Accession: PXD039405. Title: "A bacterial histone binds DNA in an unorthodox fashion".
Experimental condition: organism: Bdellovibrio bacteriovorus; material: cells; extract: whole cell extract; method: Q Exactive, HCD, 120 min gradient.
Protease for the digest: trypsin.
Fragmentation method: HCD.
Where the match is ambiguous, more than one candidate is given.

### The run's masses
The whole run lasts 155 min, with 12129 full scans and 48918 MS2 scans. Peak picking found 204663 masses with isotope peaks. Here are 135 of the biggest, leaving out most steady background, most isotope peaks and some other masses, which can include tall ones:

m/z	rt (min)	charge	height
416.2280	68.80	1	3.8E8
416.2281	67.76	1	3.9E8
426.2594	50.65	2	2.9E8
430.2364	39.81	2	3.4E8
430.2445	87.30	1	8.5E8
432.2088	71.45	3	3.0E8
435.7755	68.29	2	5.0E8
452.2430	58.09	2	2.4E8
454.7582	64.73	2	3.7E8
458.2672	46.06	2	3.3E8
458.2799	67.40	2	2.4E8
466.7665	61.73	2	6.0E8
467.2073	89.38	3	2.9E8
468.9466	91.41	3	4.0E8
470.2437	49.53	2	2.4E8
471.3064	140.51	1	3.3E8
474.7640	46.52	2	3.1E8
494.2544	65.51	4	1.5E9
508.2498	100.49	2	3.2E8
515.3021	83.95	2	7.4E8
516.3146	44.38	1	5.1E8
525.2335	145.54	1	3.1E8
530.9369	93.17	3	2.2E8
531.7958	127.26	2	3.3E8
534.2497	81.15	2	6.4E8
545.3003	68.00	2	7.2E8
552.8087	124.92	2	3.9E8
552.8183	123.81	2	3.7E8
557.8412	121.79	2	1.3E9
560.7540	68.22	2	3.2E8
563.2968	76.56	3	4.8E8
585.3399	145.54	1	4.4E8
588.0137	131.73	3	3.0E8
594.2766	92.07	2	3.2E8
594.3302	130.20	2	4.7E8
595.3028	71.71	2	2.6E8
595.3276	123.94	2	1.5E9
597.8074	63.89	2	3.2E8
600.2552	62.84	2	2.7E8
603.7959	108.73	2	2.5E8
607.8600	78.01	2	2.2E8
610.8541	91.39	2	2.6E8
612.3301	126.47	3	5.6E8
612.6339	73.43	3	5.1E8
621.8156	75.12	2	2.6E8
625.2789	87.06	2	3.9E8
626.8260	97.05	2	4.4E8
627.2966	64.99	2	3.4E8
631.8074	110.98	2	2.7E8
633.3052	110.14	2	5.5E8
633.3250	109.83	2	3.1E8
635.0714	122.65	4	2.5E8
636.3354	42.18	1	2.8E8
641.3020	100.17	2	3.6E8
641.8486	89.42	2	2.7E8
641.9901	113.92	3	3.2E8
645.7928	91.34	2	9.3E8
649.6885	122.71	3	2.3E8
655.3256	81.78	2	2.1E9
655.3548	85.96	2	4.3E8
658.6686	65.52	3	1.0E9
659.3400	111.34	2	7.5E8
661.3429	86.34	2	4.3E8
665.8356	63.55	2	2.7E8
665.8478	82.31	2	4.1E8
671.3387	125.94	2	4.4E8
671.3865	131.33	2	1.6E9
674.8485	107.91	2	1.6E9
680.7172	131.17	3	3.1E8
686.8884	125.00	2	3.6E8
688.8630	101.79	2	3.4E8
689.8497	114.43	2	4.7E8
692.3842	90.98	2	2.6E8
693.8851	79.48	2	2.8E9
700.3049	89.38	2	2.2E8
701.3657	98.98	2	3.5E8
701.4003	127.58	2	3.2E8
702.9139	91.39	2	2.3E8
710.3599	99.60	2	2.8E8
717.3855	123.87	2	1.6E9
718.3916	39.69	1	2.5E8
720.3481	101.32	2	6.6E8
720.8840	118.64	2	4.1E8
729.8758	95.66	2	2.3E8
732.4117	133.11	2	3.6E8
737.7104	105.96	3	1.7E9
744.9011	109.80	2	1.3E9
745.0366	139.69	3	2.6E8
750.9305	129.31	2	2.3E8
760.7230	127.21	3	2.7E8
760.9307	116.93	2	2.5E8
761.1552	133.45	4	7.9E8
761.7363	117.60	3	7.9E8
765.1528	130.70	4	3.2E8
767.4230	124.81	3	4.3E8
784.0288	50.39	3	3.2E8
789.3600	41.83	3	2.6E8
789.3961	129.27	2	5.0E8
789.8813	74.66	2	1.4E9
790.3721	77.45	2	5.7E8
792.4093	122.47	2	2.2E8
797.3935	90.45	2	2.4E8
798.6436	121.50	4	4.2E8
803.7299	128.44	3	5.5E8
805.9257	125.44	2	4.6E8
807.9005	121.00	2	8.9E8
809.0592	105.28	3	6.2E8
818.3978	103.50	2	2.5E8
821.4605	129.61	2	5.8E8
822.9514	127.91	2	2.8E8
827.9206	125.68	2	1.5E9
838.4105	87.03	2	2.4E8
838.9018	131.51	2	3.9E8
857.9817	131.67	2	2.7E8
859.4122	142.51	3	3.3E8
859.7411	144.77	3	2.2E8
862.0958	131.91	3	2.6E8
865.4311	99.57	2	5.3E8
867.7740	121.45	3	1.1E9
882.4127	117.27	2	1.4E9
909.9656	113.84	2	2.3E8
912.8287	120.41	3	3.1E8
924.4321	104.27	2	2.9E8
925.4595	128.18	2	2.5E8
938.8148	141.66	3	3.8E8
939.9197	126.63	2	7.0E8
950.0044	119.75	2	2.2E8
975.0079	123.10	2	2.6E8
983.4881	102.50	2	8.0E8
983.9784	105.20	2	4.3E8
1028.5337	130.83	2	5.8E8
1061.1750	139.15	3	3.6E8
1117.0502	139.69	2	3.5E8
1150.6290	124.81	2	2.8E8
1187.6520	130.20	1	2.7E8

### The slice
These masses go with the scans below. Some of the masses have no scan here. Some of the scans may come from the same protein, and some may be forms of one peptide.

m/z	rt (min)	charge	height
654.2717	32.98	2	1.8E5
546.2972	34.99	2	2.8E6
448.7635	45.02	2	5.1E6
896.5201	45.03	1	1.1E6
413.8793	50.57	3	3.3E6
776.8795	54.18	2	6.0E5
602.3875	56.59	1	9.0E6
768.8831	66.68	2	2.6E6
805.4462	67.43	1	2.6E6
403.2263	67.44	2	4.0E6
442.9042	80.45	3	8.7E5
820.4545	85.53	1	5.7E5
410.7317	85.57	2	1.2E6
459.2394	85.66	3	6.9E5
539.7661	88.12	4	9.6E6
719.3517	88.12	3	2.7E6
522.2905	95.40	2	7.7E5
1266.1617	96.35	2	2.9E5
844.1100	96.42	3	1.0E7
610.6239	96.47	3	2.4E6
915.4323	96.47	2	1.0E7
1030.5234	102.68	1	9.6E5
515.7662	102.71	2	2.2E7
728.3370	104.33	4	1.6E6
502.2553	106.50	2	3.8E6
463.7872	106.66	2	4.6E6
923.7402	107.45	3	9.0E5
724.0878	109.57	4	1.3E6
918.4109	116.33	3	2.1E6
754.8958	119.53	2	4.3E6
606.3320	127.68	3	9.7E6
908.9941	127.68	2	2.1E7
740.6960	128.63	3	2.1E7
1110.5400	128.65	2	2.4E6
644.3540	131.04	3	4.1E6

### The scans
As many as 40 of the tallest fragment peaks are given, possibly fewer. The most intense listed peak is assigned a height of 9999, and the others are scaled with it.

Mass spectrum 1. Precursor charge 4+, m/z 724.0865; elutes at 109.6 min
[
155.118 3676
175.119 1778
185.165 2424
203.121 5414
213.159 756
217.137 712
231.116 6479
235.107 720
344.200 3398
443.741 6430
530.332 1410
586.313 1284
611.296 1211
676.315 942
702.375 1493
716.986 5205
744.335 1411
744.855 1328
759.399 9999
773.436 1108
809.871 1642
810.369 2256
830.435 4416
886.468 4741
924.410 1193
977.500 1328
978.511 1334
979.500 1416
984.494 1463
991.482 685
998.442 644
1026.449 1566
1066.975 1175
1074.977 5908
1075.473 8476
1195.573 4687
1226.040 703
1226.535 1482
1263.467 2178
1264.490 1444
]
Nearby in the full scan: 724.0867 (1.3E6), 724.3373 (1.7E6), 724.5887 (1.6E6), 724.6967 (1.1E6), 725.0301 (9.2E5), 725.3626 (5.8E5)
Possible sequences: {"VMLVSTNPGFNDMHDSFDPISEERR": "90%"}
From: Predicted hydrolase or acyltransferase (Bd3483, Q6MHQ7)
Peak assignments: 175.119 -> y1+; 886.468 -> y7+; 443.741 -> y7++; 809.871 -> y13++; 924.410 -> y15++; 1026.449 -> y17++; 1074.977 -> y18++; 716.986 -> y18+++; 1226.040 -> y21++; 231.116 -> b2+; 344.200 -> b3+; 203.121 -> a2+; 185.165 -> internal LV-CO; 213.159 -> internal LV; 235.107 -> internal SF; 810.369 -> y13++ isotope; 1075.473 -> y18++ isotope; 1226.535 -> y21++ isotope
Probably mixed in: GFYSRPISATDFAGGDEIIR/3 at m/z 724.70, with 530.332 -> y4+; 611.296 -> b5+; 702.375 -> y6+; 759.399 -> y7+; 830.435 -> y8+; 977.500 -> y9+; 979.500 -> b9+; 1195.573 -> b11+

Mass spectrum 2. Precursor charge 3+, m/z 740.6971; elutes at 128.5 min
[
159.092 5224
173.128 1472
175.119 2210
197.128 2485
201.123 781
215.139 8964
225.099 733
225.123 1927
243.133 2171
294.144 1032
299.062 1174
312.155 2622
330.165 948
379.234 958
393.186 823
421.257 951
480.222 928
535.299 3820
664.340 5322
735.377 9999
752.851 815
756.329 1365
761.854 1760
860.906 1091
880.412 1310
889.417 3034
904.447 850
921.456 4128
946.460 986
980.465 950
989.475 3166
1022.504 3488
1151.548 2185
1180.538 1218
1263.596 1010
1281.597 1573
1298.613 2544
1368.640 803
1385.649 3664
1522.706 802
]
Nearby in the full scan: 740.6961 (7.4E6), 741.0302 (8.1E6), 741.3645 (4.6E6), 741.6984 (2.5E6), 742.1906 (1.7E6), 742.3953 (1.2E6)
Possible sequences: {"ELSLGPTHSFETWAENFVR": "99%"}
From: Predicted hydrolase or acyltransferase (Bd3483, Q6MHQ7)
Peak assignments: 175.119 -> y1+; 421.257 -> y3+; 535.299 -> y4+; 664.340 -> y5+; 735.377 -> y6+; 921.456 -> y7+; 1022.504 -> y8+; 1151.548 -> y9+; 1298.613 -> y10+; 1385.649 -> y11+; 1522.706 -> y12+; 761.854 -> y12++; 860.906 -> y14++; 889.417 -> y15++; 989.475 -> y17++; 243.133 -> b2+; 330.165 -> b3+; 752.851 -> y12-H2O++; 880.412 -> y15-H2O++; 980.465 -> y17-H2O++; 225.123 -> b2-H2O+; 312.155 -> b3-H2O+; 904.447 -> b9-H2O+; 215.139 -> a2+; 173.128 -> internal LS-CO; 201.123 -> internal LS; 225.099 -> internal HS; 393.186 -> internal GPTH; 159.092 -> immonium W

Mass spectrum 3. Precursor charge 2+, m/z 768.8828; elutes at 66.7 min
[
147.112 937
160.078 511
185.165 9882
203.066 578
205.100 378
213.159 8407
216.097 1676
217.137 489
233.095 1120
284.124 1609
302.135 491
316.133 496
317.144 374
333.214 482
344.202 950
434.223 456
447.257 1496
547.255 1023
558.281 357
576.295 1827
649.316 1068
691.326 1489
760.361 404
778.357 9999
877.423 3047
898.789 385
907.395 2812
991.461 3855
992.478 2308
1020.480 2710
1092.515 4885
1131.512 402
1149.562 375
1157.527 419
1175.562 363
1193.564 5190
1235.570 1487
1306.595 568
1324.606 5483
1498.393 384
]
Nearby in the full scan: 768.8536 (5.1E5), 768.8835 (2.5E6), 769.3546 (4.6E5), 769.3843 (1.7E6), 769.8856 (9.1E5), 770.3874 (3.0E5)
Possible sequences: {"VIMTTNVSDENSVK": "99%"}
From: Response regulator (B9G79_02310, A0A1Z3N4T7)
Peak assignments: 147.112 -> y1+; 333.214 -> y3+; 447.257 -> y4+; 576.295 -> y5+; 691.326 -> y6+; 778.357 -> y7+; 877.423 -> y8+; 991.461 -> y9+; 1092.515 -> y10+; 1193.564 -> y11+; 1324.606 -> y12+; 213.159 -> b2+; 344.202 -> b3+; 558.281 -> y5-H2O+; 1175.562 -> y11-H2O+; 1306.595 -> y12-H2O+; 185.165 -> a2+; 760.361 -> parent-NH3++; 203.066 -> internal SD; 205.100 -> internal MT-CO; 216.097 -> internal TN; 233.095 -> internal MT; 284.124 -> internal VSD-H2O; 302.135 -> internal VSD; 317.144 -> internal TTN

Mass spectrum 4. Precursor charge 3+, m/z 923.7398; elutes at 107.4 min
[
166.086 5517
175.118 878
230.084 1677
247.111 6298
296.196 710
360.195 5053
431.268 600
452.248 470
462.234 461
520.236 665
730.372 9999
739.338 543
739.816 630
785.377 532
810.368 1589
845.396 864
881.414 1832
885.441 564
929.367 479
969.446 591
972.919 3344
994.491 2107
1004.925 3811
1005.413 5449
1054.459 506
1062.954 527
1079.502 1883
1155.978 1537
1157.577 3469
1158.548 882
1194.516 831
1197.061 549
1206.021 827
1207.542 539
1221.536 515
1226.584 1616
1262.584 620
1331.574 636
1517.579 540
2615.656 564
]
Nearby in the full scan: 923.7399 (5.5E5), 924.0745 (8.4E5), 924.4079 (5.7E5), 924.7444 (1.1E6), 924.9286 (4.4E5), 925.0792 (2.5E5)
Possible sequences: {"VM[Oxidation]LVSTNPGFNDM[Oxidation]HDSFDPISEER": "99%"}
From: Predicted hydrolase or acyltransferase (Bd3483, Q6MHQ7)
Peak assignments: 175.118 -> y1+; 520.236 -> y4+; 730.372 -> y6+; 845.396 -> y7+; 1079.502 -> y9+; 1194.516 -> y10+; 1331.574 -> y11+; 739.816 -> y12++; 1004.925 -> y17++; 1155.978 -> y20++; 247.111 -> b2+; 360.195 -> b3+; 972.919 -> y17-CH4SO++; 296.196 -> b3-CH4SO+; 1158.548 -> b11-H2O+

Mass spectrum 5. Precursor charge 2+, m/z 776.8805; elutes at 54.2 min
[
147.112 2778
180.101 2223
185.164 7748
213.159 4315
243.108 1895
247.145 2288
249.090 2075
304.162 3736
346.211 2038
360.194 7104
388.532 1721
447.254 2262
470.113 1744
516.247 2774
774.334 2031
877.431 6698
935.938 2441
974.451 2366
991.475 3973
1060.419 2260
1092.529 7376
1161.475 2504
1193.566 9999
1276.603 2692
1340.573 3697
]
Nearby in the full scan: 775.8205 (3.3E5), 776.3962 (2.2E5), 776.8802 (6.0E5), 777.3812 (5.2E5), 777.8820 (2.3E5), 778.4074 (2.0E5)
Against scan 3, this peptide measures about 16.00 Da heavier. The peaks in common include scan 3's b2+, y1+, y4+, y8+, y9+, y10+ and y11+. Moved by the same mass: that scan's b3+ to 360.194, y12+ to 1340.573.
Possible sequences: {"VIM[Oxidation]TTNVSDENSVK": "99%"}
From: Response regulator (B9G79_02310, A0A1Z3N4T7)
Peak assignments: 147.112 -> y1+; 447.254 -> y4+; 877.431 -> y8+; 991.475 -> y9+; 1092.529 -> y10+; 1193.566 -> y11+; 1340.573 -> y12+; 213.159 -> b2+; 360.194 -> b3+; 974.451 -> y9-NH3+; 1276.603 -> y12-CH4SO+; 185.164 -> a2+; 249.090 -> internal M[Oxidation]T

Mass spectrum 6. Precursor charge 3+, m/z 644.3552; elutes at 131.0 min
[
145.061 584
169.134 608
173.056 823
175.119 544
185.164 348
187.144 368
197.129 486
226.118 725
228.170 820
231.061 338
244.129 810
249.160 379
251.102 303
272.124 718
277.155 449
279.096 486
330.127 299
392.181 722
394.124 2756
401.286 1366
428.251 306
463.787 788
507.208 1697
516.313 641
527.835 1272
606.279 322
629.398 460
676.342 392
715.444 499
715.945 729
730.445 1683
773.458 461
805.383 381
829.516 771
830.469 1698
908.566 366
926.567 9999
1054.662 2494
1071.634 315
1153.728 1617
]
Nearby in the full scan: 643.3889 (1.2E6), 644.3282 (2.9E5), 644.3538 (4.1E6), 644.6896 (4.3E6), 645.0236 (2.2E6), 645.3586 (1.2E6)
Possible sequences: {"DGVDDYIVKPVTLDLLR": "99%"}
From: Response regulator (B9G79_02310, A0A1Z3N4T7)
Peak assignments: 175.119 -> y1+; 401.286 -> y3+; 516.313 -> y4+; 629.398 -> y5+; 730.445 -> y6+; 829.516 -> y7+; 926.567 -> y8+; 463.787 -> y8++; 1054.662 -> y9+; 527.835 -> y9++; 1153.728 -> y10+; 715.444 -> y12++; 830.469 -> y14++; 173.056 -> b2+; 272.124 -> b3+; 145.061 -> a2+; 244.129 -> a3+; 169.134 -> internal PV-CO; 197.129 -> internal PV; 228.170 -> internal VK; 231.061 -> internal DD; 249.160 -> internal YI-CO; 251.102 -> internal DY-CO; 277.155 -> internal YI; 279.096 -> internal DY; 330.127 -> internal VDD; 392.181 -> internal DYI; 394.124 -> internal DDY; 507.208 -> internal DDYI; 715.945 -> y12++ isotope

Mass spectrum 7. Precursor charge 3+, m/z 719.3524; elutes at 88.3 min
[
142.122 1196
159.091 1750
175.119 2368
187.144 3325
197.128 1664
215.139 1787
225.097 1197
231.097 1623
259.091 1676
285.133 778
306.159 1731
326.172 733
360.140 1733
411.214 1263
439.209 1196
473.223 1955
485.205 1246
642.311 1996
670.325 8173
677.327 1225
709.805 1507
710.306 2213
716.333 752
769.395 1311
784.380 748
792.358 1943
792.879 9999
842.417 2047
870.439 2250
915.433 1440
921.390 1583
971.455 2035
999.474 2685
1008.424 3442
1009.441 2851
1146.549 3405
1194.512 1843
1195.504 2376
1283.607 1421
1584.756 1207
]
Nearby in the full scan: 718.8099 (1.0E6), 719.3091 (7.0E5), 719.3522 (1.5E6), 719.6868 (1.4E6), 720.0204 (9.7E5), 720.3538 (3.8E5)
Possible sequences: {"LTEEVPGFHFETVPSSSHR": "99%"}
From: Predicted hydrolase or acyltransferase (Bd3483, Q6MHQ7)
Peak assignments: 175.119 -> y1+; 670.325 -> y6+; 769.395 -> y7+; 870.439 -> y8+; 999.474 -> y9+; 1146.549 -> y10+; 1283.607 -> y11+; 642.311 -> y11++; 1584.756 -> y14+; 792.879 -> y14++; 842.417 -> y15++; 971.455 -> y17++; 215.139 -> b2+; 473.223 -> b4+; 197.128 -> b2-H2O+; 326.172 -> b3-H2O+; 187.144 -> a2+; 225.097 -> internal SH; 231.097 -> internal TE; 259.091 -> internal EE; 285.133 -> internal FH; 360.140 -> internal TEE; 439.209 -> internal PGFH
Probably mixed in: QNWSEDEIEMR/2 at m/z 718.81, with 306.159 -> y2+; 677.327 -> y5+; 792.358 -> y6+; 921.390 -> y7+; 1008.424 -> y8+; 1194.512 -> y9+

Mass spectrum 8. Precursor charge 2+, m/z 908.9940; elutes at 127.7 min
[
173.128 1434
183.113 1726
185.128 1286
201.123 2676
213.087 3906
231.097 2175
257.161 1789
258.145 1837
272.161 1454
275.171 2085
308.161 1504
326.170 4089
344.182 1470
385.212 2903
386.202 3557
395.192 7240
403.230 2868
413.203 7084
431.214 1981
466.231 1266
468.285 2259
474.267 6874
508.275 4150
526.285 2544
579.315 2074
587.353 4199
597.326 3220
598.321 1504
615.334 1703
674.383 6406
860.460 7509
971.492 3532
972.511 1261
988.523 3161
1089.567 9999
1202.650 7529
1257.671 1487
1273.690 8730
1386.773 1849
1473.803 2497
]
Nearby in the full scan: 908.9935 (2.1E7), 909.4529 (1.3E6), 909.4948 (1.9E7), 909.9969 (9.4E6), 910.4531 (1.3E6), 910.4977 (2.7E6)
Possible sequences: {"ETLSLALTQWSLAQQK": "99%"}
From: Predicted hydrolase or acyltransferase (Bd3483, Q6MHQ7)
Peak assignments: 275.171 -> y2+; 403.230 -> y3+; 474.267 -> y4+; 587.353 -> y5+; 674.383 -> y6+; 860.460 -> y7+; 988.523 -> y8+; 1089.567 -> y9+; 1202.650 -> y10+; 1273.690 -> y11+; 1386.773 -> y12+; 1473.803 -> y13+; 231.097 -> b2+; 344.182 -> b3+; 431.214 -> b4+; 615.334 -> b6+; 257.161 -> y2-H2O+; 258.145 -> y2-NH3+; 386.202 -> y3-NH3+; 971.492 -> y8-NH3+; 213.087 -> b2-H2O+; 326.170 -> b3-H2O+; 413.203 -> b4-H2O+; 526.285 -> b5-H2O+; 597.326 -> b6-H2O+; 173.128 -> internal LS-CO; 183.113 -> internal LS-H2O; 185.128 -> internal LA; 201.123 -> internal LS; 272.161 -> internal SLA

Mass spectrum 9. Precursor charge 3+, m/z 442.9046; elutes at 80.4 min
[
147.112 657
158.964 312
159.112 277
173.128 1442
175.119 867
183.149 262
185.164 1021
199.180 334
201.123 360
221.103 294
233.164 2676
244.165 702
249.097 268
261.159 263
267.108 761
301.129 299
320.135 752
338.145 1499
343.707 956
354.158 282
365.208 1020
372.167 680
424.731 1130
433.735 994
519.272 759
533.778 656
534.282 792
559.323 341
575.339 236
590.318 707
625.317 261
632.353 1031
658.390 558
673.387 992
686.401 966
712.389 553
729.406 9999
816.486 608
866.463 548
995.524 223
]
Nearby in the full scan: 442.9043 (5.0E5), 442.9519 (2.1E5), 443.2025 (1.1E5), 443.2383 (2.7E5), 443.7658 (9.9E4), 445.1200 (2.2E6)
Possible sequences: {"FLAEHPLAC[Carbamidomethyl]LR": "99%"}
From: Uncharacterized protein (Bd2871, Q6MJB0)
Peak assignments: 175.119 -> y1+; 519.272 -> y4+; 632.353 -> y5+; 729.406 -> y6+; 365.208 -> y6++; 866.463 -> y7+; 433.735 -> y7++; 533.778 -> y9++; 590.318 -> y10++; 261.159 -> b2+; 233.164 -> a2+; 249.097 -> internal EH-H2O; 267.108 -> internal EH; 320.135 -> internal AEH-H2O; 338.145 -> internal AEH; 534.282 -> y9++ isotope

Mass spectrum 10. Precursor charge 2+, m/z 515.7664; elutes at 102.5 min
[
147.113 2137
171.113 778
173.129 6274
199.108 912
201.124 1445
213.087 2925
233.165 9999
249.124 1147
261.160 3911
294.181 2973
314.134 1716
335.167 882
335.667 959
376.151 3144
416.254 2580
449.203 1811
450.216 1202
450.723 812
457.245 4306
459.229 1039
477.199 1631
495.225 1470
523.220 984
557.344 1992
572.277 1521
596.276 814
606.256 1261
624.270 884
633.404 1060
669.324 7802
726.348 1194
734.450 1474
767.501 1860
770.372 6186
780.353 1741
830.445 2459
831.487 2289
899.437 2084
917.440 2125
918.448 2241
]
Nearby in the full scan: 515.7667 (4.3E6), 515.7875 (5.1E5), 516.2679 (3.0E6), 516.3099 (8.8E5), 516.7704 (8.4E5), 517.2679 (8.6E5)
Possible sequences: {"IFTPDYFK": "99%"}
From: Predicted hydrolase or acyltransferase (Bd3483, Q6MHQ7)
Peak assignments: 147.113 -> y1+; 294.181 -> y2+; 457.245 -> y3+; 572.277 -> y4+; 669.324 -> y5+; 335.167 -> y5++; 770.372 -> y6+; 917.440 -> y7+; 261.160 -> b2+; 899.437 -> y7-H2O+; 450.216 -> y7-H2O++; 233.165 -> a2+; 171.113 -> internal TP-CO; 199.108 -> internal TP; 213.087 -> internal PD; 249.124 -> internal FT; 314.134 -> internal TPD; 376.151 -> internal PDY; 477.199 -> internal TPDY; 523.220 -> internal PDYF; 918.448 -> y7+ isotope

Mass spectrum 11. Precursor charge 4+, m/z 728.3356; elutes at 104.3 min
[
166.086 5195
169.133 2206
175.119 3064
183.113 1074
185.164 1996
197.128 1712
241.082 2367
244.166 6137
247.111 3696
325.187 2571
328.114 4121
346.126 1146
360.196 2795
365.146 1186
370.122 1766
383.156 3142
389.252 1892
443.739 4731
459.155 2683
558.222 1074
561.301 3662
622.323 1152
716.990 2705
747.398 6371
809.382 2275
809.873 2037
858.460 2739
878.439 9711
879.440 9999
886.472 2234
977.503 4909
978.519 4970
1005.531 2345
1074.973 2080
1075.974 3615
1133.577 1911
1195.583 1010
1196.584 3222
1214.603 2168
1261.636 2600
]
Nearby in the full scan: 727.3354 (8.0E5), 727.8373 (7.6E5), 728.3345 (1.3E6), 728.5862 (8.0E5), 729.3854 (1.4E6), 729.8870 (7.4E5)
Possible sequences: {"VM[Oxidation]LVSTNPGFNDMHDSFDPISEERR picked at isotope +1": "90%"}
From: Predicted hydrolase or acyltransferase (Bd3483, Q6MHQ7)
Peak assignments: 175.119 -> y1+; 886.472 -> y7+; 443.739 -> y7++; 809.873 -> y13++; 1074.973 -> y18++; 716.990 -> y18+++; 247.111 -> b2+; 360.196 -> b3+; 183.113 -> b2-CH4SO+

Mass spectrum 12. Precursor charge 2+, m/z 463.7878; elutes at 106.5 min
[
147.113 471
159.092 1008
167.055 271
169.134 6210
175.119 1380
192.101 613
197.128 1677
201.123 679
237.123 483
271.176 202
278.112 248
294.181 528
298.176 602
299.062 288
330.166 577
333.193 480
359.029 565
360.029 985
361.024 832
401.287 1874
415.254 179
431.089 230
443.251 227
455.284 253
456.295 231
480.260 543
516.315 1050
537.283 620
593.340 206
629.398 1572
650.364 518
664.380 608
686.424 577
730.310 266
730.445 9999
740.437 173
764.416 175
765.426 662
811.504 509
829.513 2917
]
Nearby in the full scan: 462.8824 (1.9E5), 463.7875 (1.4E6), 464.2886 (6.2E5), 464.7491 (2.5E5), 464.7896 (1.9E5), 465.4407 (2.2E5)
Against scan 6, this peptide measures about 1004.48 Da lighter. Recurring here: that scan's y1+, y3+, y4+, y5+, y6+ and y7+.
Possible sequences: {"PVTLDLLR": "99%"}
From: Response regulator (B9G79_02310, A0A1Z3N4T7)
Peak assignments: 175.119 -> y1+; 401.287 -> y3+; 516.315 -> y4+; 629.398 -> y5+; 730.445 -> y6+; 829.513 -> y7+; 197.128 -> b2+; 298.176 -> b3+; 271.176 -> y2-NH3+; 811.504 -> y7-H2O+; 169.134 -> a2+; 201.123 -> internal VT; 330.166 -> internal TLD; 443.251 -> internal TLDL; 455.284 -> internal LDLL

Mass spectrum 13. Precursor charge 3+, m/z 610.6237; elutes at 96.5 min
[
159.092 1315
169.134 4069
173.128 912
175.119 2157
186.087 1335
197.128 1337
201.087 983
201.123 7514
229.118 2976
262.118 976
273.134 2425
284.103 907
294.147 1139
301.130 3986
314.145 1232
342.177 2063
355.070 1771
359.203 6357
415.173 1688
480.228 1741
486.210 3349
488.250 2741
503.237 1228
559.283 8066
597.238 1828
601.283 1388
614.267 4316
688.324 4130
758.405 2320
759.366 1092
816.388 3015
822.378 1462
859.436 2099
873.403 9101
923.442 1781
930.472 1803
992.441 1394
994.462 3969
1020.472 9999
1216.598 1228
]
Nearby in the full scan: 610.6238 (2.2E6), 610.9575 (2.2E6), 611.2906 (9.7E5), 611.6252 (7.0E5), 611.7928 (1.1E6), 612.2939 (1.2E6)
Possible sequences: {"NWNAQPVFGGAEAEPSR": "99%"}
From: Predicted hydrolase or acyltransferase (Bd3483, Q6MHQ7)
Peak assignments: 175.119 -> y1+; 359.203 -> y3+; 488.250 -> y4+; 559.283 -> y5+; 688.324 -> y6+; 759.366 -> y7+; 816.388 -> y8+; 873.403 -> y9+; 1020.472 -> y10+; 1216.598 -> y12+; 301.130 -> b2+; 415.173 -> b3+; 486.210 -> b4+; 614.267 -> b5+; 342.177 -> y3-NH3+; 284.103 -> b2-NH3+; 597.238 -> b5-NH3+; 273.134 -> a2+; 169.134 -> internal PV-CO; 186.087 -> internal NA; 197.128 -> internal PV; 201.087 -> internal AE; 262.118 -> internal FGG; 314.145 -> internal NAQ; 159.092 -> immonium W

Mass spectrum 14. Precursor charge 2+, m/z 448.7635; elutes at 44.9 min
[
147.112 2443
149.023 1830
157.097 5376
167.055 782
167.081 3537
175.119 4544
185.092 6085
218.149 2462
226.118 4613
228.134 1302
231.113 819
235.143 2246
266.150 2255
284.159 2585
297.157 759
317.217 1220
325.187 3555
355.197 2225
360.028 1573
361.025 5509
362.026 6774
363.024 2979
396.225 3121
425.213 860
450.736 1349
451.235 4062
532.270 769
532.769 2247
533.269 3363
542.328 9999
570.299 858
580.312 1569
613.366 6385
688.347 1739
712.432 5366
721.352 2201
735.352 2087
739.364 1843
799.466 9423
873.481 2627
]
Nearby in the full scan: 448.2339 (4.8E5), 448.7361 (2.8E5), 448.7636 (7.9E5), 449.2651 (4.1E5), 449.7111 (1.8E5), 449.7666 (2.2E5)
Possible sequences: {"PSVAPQVAK": "99%"}
From: Uncharacterized protein (Bd2871, Q6MJB0)
Peak assignments: 147.112 -> y1+; 218.149 -> y2+; 317.217 -> y3+; 542.328 -> y5+; 613.366 -> y6+; 712.432 -> y7+; 799.466 -> y8+; 185.092 -> b2+; 284.159 -> b3+; 355.197 -> b4+; 580.312 -> b6+; 167.081 -> b2-H2O+; 266.150 -> b3-H2O+; 157.097 -> a2+; 226.118 -> internal PQ; 228.134 -> internal QV; 297.157 -> internal APQ; 325.187 -> internal PQV; 396.225 -> internal VAPQ

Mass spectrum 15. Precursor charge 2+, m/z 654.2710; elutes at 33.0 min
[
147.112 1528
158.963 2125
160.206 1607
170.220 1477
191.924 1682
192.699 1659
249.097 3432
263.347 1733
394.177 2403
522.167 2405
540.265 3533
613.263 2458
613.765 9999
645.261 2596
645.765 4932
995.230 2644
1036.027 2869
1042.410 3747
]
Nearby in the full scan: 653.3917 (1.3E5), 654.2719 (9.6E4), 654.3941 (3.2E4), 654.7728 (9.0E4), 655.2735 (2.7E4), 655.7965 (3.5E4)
Possible sequences: {"QHM[Oxidation]DDLSASC[Carbamidomethyl]K": "60%", "anything else": "40%"}
From: Uncharacterized protein (Bd2871, Q6MJB0), if the peptide is right
Peak assignments: 147.112 -> y1+; 394.177 -> y3+; 1042.410 -> y9+; 249.097 -> b2-NH3+; 645.261 -> parent-H2O++; 645.765 -> parent-NH3++

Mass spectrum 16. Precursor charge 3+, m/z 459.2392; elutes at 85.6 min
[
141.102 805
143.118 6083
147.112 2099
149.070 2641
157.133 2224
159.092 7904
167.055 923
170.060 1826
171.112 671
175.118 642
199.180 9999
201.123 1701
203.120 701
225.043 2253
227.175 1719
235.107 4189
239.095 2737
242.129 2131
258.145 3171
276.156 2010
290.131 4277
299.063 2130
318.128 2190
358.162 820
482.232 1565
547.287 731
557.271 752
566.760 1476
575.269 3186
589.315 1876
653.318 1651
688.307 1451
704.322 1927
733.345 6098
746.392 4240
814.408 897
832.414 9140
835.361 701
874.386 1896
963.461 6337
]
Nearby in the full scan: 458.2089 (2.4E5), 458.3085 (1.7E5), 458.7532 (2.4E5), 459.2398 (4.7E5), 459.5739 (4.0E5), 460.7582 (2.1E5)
Possible sequences: {"LIWMVGERDEK": "99%"}
From: Predicted hydrolase or acyltransferase (Bd3483, Q6MHQ7)
Peak assignments: 147.112 -> y1+; 276.156 -> y2+; 547.287 -> y4+; 733.345 -> y6+; 832.414 -> y7+; 963.461 -> y8+; 482.232 -> y8++; 575.269 -> y9++; 227.175 -> b2+; 258.145 -> y2-H2O+; 814.408 -> y7-H2O+; 566.760 -> y9-NH3++; 199.180 -> a2+; 290.131 -> internal WM-CO; 318.128 -> internal WM; 159.092 -> immonium W

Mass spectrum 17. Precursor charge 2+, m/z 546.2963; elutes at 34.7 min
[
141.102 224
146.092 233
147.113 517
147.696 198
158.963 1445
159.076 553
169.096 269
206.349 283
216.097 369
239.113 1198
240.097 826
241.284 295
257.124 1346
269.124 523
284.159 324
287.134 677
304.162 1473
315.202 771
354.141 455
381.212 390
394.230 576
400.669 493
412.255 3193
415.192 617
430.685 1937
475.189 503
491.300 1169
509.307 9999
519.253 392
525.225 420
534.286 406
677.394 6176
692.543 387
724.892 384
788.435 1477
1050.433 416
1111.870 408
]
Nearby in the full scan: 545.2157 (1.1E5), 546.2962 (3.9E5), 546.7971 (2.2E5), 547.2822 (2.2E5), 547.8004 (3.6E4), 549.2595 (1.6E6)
Possible sequences: {"ASQQPAPPPAK": "99%"}
From: Uncharacterized protein (Bd2871, Q6MJB0)
Peak assignments: 147.113 -> y1+; 315.202 -> y3+; 412.255 -> y4+; 509.307 -> y5+; 677.394 -> y7+; 159.076 -> b2+; 287.134 -> b3+; 415.192 -> b4+; 788.435 -> y8-NH3+; 269.124 -> b3-H2O+; 141.102 -> internal PA-CO; 169.096 -> internal PA; 216.097 -> internal SQ; 257.124 -> internal QQ

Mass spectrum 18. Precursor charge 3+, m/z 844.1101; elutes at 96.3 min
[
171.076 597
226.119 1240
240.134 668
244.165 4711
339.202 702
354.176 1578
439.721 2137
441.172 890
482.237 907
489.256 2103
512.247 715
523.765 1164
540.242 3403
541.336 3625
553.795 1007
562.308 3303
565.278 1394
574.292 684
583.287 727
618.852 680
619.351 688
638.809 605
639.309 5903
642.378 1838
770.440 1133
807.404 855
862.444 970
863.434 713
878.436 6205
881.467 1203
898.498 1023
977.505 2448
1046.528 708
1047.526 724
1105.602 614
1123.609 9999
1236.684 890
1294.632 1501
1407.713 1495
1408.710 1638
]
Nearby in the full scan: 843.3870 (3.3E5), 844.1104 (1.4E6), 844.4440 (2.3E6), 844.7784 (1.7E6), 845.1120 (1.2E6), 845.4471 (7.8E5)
Possible sequences: {"TDSHVVPAAVSTELPQQQTPSLPK": "99%"}
From: Uncharacterized protein (Bd2871, Q6MJB0)
Peak assignments: 244.165 -> y2+; 541.336 -> y5+; 642.378 -> y6+; 770.440 -> y7+; 898.498 -> y8+; 1123.609 -> y10+; 562.308 -> y10++; 1236.684 -> y11+; 618.852 -> y11++; 441.172 -> b4+; 540.242 -> b5+; 639.309 -> b6+; 807.404 -> b8+; 878.436 -> b9+; 439.721 -> b9++; 977.505 -> b10+; 489.256 -> b10++; 1294.632 -> b13+; 1407.713 -> b14+; 881.467 -> y8-NH3+; 1105.602 -> y10-H2O+; 553.795 -> y10-NH3++; 1046.528 -> b11-H2O+; 523.765 -> b11-H2O++; 574.292 -> b12-H2O++; 638.809 -> b13-H2O++; 512.247 -> a5+; 226.119 -> internal PQ; 240.134 -> internal PAA; 339.202 -> internal LPQ; 354.176 -> internal PQQ; 482.237 -> internal PQQQ; 583.287 -> internal PQQQT; 619.351 -> y11++ isotope; 1047.526 -> b11-H2O+ isotope; 1408.710 -> b14+ isotope

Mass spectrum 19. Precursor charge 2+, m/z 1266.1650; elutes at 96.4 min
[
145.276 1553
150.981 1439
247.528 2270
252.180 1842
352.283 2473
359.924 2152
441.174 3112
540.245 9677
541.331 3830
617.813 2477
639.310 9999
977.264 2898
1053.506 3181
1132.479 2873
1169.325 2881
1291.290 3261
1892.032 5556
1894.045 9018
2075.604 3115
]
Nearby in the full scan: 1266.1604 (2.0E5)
Possible sequences: {"TDSHVVPAAVSTELPQQQTPSLPK picked at isotope +1": "60%", "anything else": "40%"}
From: Uncharacterized protein (Bd2871, Q6MJB0), if the peptide is right
Peak assignments: 541.331 -> y5+; 1892.032 -> y18+; 441.174 -> b4+; 540.245 -> b5+; 639.310 -> b6+

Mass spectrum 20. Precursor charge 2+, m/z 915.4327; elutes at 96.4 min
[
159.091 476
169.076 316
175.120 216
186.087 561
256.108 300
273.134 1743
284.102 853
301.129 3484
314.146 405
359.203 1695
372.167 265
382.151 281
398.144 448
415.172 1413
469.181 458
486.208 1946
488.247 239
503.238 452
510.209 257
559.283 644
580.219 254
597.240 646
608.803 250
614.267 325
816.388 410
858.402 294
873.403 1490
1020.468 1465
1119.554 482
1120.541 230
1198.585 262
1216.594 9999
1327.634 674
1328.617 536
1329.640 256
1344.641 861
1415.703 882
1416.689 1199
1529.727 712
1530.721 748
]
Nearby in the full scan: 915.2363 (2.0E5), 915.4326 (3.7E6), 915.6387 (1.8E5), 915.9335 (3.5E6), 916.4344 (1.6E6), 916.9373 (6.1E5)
The same neutral mass as scan 13, in a different charge state and at about the same time. Recurring here: that scan's y1+, y3+, y4+, y5+, y8+, y9+, y10+ and y12+.
Possible sequences: {"NWNAQPVFGGAEAEPSR": "99%"}
From: Predicted hydrolase or acyltransferase (Bd3483, Q6MHQ7)
Peak assignments: 175.120 -> y1+; 359.203 -> y3+; 488.247 -> y4+; 559.283 -> y5+; 816.388 -> y8+; 873.403 -> y9+; 1020.468 -> y10+; 1119.554 -> y11+; 1216.594 -> y12+; 608.803 -> y12++; 1344.641 -> y13+; 1415.703 -> y14+; 1529.727 -> y15+; 858.402 -> y16++; 301.129 -> b2+; 415.172 -> b3+; 486.208 -> b4+; 614.267 -> b5+; 1198.585 -> y12-H2O+; 1327.634 -> y13-NH3+; 284.102 -> b2-NH3+; 398.144 -> b3-NH3+; 469.181 -> b4-NH3+; 597.240 -> b5-NH3+; 273.134 -> a2+; 186.087 -> internal NA; 314.146 -> internal NAQ; 372.167 -> internal WNA; 159.091 -> immonium W; 1530.721 -> y15+ isotope

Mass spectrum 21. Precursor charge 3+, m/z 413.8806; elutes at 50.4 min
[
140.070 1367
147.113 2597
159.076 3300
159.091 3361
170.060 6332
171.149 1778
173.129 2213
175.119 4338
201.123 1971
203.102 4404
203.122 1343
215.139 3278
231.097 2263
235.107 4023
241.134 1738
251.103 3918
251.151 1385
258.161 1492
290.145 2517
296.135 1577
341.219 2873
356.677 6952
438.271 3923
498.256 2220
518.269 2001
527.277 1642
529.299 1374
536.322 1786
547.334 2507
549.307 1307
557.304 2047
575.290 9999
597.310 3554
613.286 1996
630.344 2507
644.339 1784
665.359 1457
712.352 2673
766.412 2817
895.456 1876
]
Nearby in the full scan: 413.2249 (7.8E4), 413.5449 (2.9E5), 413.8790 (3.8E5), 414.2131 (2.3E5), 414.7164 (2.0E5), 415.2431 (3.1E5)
Possible sequences: {"WVEIHGGGSAAR": "90%"}
From: Predicted hydrolase or acyltransferase (Bd3483, Q6MHQ7)
Peak assignments: 175.119 -> y1+; 518.269 -> y6+; 575.290 -> y7+; 712.352 -> y8+; 356.677 -> y8++; 527.277 -> y11++; 258.161 -> a2+; 159.091 -> immonium W

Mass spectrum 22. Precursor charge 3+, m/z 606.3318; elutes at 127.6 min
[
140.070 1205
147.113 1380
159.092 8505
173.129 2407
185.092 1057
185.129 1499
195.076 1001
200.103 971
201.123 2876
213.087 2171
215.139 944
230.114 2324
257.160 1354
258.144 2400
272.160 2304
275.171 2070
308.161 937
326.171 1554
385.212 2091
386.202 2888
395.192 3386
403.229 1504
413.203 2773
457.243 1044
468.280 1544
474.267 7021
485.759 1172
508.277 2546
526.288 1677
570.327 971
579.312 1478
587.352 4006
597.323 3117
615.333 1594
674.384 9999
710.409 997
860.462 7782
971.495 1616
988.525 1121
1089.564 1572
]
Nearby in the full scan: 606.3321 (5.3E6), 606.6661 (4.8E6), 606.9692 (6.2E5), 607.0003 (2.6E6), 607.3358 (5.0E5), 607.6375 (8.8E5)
Same neutral mass as scan 8, in a different charge state and at about the same time. Recurring here: scan 8's y2+, y3+, y4+, y5+, y6+, y7+, y8+ and y9+.
Possible sequences: {"ETLSLALTQWSLAQQK": "99%"}
From: Predicted hydrolase or acyltransferase (Bd3483, Q6MHQ7)
Peak assignments: 147.113 -> y1+; 275.171 -> y2+; 403.229 -> y3+; 474.267 -> y4+; 587.352 -> y5+; 674.384 -> y6+; 860.462 -> y7+; 988.525 -> y8+; 1089.564 -> y9+; 615.333 -> b6+; 257.160 -> y2-H2O+; 258.144 -> y2-NH3+; 386.202 -> y3-NH3+; 457.243 -> y4-NH3+; 570.327 -> y5-NH3+; 971.495 -> y8-NH3+; 485.759 -> y8-H2O++; 213.087 -> b2-H2O+; 326.171 -> b3-H2O+; 413.203 -> b4-H2O+; 526.288 -> b5-H2O+; 597.323 -> b6-H2O+; 710.409 -> b7-H2O+; 173.129 -> internal LS-CO; 185.129 -> internal LA; 200.103 -> internal AQ; 201.123 -> internal LS; 215.139 -> internal TL; 230.114 -> internal TQ; 272.160 -> internal SLA; 159.092 -> immonium W

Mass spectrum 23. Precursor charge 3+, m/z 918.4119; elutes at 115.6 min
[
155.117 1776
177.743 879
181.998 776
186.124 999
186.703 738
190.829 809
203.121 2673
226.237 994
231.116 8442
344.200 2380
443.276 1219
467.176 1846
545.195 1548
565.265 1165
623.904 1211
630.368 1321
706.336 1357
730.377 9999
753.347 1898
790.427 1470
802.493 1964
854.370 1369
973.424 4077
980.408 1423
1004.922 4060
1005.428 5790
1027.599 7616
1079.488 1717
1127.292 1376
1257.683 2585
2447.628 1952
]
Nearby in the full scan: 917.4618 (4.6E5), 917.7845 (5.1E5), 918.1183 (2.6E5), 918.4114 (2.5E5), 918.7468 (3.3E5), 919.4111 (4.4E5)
Compared with scan 4, the neutral mass is about 15.98 Da lighter. Recurring here: scan 4's y6+, y9+ and y17++.
Possible sequences: {"VMLVSTNPGFNDM[Oxidation]HDSFDPISEER": "90%"}
From: Predicted hydrolase or acyltransferase (Bd3483, Q6MHQ7)
Peak assignments: 730.377 -> y6+; 1079.488 -> y9+; 1004.922 -> y17++; 231.116 -> b2+; 344.200 -> b3+; 443.276 -> b4+; 203.121 -> a2+; 1005.428 -> y17++ isotope

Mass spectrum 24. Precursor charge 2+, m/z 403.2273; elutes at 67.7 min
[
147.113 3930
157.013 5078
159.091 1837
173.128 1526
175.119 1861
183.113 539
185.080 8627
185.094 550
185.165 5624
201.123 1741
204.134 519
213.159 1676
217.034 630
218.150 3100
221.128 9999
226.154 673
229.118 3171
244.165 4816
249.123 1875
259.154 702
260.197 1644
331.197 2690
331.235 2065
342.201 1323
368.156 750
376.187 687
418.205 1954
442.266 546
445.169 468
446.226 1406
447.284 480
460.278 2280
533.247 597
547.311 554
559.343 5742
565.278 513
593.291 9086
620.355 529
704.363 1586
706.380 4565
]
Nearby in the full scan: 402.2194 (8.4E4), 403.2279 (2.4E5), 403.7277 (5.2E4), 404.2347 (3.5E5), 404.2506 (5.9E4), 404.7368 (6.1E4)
Possible sequences: {"VLFDSPK": "99%"}
From: Predicted hydrolase or acyltransferase (Bd3483, Q6MHQ7)
Peak assignments: 147.113 -> y1+; 244.165 -> y2+; 331.197 -> y3+; 446.226 -> y4+; 593.291 -> y5+; 706.380 -> y6+; 213.159 -> b2+; 226.154 -> y2-H2O+; 185.165 -> a2+; 376.187 -> internal LFD

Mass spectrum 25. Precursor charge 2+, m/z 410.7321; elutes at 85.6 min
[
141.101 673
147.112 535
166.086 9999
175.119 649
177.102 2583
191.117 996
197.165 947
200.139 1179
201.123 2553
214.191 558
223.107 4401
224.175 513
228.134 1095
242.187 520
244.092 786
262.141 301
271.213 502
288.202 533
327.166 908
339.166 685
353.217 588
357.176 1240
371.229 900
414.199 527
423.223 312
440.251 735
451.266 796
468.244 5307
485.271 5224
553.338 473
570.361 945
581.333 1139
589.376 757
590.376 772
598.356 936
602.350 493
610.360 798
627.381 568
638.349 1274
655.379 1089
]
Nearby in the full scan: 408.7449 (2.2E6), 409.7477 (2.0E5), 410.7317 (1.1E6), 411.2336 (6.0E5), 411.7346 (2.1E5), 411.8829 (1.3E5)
Possible sequences: {"KIENLGF": "99%"}
From: Response regulator (B9G79_02310, A0A1Z3N4T7)
Peak assignments: 166.086 -> y1+; 223.107 -> y2+; 242.187 -> b2+; 371.229 -> b3+; 485.271 -> b4+; 598.356 -> b5+; 655.379 -> b6+; 224.175 -> b2-H2O+; 353.217 -> b3-H2O+; 468.244 -> b4-NH3+; 581.333 -> b5-NH3+; 638.349 -> b6-NH3+; 214.191 -> a2+; 570.361 -> a5+; 627.381 -> a6+; 200.139 -> internal NL-CO; 228.134 -> internal NL; 244.092 -> internal EN; 339.166 -> internal IEN-H2O; 357.176 -> internal IEN; 414.199 -> internal ENLG

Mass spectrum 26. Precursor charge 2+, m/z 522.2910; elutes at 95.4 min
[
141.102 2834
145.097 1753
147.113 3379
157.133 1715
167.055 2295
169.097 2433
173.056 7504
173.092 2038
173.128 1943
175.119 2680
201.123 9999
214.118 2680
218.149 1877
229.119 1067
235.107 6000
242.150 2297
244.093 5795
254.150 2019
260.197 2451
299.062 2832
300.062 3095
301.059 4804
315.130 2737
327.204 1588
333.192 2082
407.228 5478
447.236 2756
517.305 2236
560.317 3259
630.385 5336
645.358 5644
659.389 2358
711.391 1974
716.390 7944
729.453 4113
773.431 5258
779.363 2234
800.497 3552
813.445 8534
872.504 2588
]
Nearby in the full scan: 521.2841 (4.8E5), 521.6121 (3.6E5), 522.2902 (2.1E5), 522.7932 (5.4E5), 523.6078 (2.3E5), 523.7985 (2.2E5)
Possible sequences: {"DGAAVLQELK": "99%"}
From: Response regulator (B9G79_02310, A0A1Z3N4T7)
Peak assignments: 147.113 -> y1+; 260.197 -> y2+; 517.305 -> y4+; 630.385 -> y5+; 729.453 -> y6+; 800.497 -> y7+; 173.056 -> b2+; 244.093 -> b3+; 315.130 -> b4+; 242.150 -> internal AAV

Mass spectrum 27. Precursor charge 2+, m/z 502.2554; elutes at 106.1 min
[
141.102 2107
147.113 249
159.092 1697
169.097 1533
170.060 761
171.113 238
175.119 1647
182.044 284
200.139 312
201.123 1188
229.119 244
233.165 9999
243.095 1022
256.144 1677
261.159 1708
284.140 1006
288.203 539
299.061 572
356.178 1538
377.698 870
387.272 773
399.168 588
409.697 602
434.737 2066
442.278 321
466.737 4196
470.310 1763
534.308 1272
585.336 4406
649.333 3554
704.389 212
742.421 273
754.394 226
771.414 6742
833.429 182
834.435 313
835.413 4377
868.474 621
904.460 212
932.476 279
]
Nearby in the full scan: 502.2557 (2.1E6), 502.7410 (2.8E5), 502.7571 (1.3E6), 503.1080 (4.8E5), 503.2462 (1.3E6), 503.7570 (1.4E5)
Possible sequences: {"APWDM[Oxidation]VLR": "99%"}
From: Predicted hydrolase or acyltransferase (Bd3483, Q6MHQ7)
Peak assignments: 175.119 -> y1+; 288.203 -> y2+; 387.272 -> y3+; 534.308 -> y4+; 649.333 -> y5+; 835.413 -> y6+; 466.737 -> y7++; 169.097 -> b2+; 470.310 -> y4-CH4SO+; 585.336 -> y5-CH4SO+; 771.414 -> y6-CH4SO+; 409.697 -> y6-NH3++; 868.474 -> y7-CH4SO+; 434.737 -> y7-CH4SO++; 141.102 -> a2+; 399.168 -> internal PWD; 159.092 -> immonium W

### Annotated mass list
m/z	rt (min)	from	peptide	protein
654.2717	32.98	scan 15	QHM[Oxidation]DDLSASC[Carbamidomethyl]K (uncertain)	Uncharacterized protein (Q6MJB0), if the peptide is right
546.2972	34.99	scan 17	ASQQPAPPPAK	Uncharacterized protein (Q6MJB0)
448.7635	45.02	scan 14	PSVAPQVAK	Uncharacterized protein (Q6MJB0)
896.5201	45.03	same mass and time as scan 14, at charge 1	PSVAPQVAK	Uncharacterized protein (Q6MJB0)
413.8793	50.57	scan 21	WVEIHGGGSAAR	Predicted hydrolase or acyltransferase (Q6MHQ7)
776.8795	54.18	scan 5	VIM[Oxidation]TTNVSDENSVK	Response regulator (A0A1Z3N4T7)
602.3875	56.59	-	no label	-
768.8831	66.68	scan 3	VIMTTNVSDENSVK	Response regulator (A0A1Z3N4T7)
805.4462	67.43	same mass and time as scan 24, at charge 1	VLFDSPK	Predicted hydrolase or acyltransferase (Q6MHQ7)
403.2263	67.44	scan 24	VLFDSPK	Predicted hydrolase or acyltransferase (Q6MHQ7)
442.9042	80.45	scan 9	FLAEHPLAC[Carbamidomethyl]LR	Uncharacterized protein (Q6MJB0)
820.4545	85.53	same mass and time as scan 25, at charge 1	KIENLGF	Response regulator (A0A1Z3N4T7)
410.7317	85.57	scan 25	KIENLGF	Response regulator (A0A1Z3N4T7)
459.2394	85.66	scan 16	LIWMVGERDEK	Predicted hydrolase or acyltransferase (Q6MHQ7)
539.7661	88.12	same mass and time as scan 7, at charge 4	LTEEVPGFHFETVPSSSHR	Predicted hydrolase or acyltransferase (Q6MHQ7)
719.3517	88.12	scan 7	LTEEVPGFHFETVPSSSHR	Predicted hydrolase or acyltransferase (Q6MHQ7)
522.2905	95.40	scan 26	DGAAVLQELK	Response regulator (A0A1Z3N4T7)
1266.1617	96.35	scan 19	TDSHVVPAAVSTELPQQQTPSLPK picked at isotope +1 (uncertain)	Uncharacterized protein (Q6MJB0), if the peptide is right
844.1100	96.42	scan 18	TDSHVVPAAVSTELPQQQTPSLPK	Uncharacterized protein (Q6MJB0)
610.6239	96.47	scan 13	NWNAQPVFGGAEAEPSR	Predicted hydrolase or acyltransferase (Q6MHQ7)
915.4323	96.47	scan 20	NWNAQPVFGGAEAEPSR	Predicted hydrolase or acyltransferase (Q6MHQ7)
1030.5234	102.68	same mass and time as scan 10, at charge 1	IFTPDYFK	Predicted hydrolase or acyltransferase (Q6MHQ7)
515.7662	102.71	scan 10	IFTPDYFK	Predicted hydrolase or acyltransferase (Q6MHQ7)
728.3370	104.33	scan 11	VM[Oxidation]LVSTNPGFNDMHDSFDPISEERR picked at isotope +1	Predicted hydrolase or acyltransferase (Q6MHQ7)
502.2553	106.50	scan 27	APWDM[Oxidation]VLR	Predicted hydrolase or acyltransferase (Q6MHQ7)
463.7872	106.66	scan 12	PVTLDLLR	Response regulator (A0A1Z3N4T7)
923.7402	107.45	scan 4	VM[Oxidation]LVSTNPGFNDM[Oxidation]HDSFDPISEER	Predicted hydrolase or acyltransferase (Q6MHQ7)
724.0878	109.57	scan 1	VMLVSTNPGFNDMHDSFDPISEERR	Predicted hydrolase or acyltransferase (Q6MHQ7)
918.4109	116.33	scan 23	VMLVSTNPGFNDM[Oxidation]HDSFDPISEER	Predicted hydrolase or acyltransferase (Q6MHQ7)
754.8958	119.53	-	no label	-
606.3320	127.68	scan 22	ETLSLALTQWSLAQQK	Predicted hydrolase or acyltransferase (Q6MHQ7)
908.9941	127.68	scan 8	ETLSLALTQWSLAQQK	Predicted hydrolase or acyltransferase (Q6MHQ7)
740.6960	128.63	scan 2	ELSLGPTHSFETWAENFVR	Predicted hydrolase or acyltransferase (Q6MHQ7)
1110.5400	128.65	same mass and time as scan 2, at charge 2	ELSLGPTHSFETWAENFVR	Predicted hydrolase or acyltransferase (Q6MHQ7)
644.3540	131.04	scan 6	DGVDDYIVKPVTLDLLR	Response regulator (A0A1Z3N4T7)

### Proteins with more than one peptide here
- Scans 1, 2, 4, 7, 8, 10, 11, 13, 16, 20, 21, 22, 23, 24 and 27: 11 peptides of Predicted hydrolase or acyltransferase (Bd3483, Q6MHQ7). These scans cover residues 31-69, 96-120, 136-160, 168-183, 196-206 and 214-239 of its 253 residues.
- Scans 3, 5, 6, 12, 25 and 26: 5 peptides of Response regulator (B9G79_02310, A0A1Z3N4T7). These scans cover residues 71-80, 90-103, 108-124 and 126-132 of its 132 residues.
- Scans 9, 14, 17 and 18: 4 peptides of Uncharacterized protein (Bd2871, Q6MJB0). These scans cover residues 32-75 and 130-140 of its 204 residues. Scans 15 and 19 may belong here too.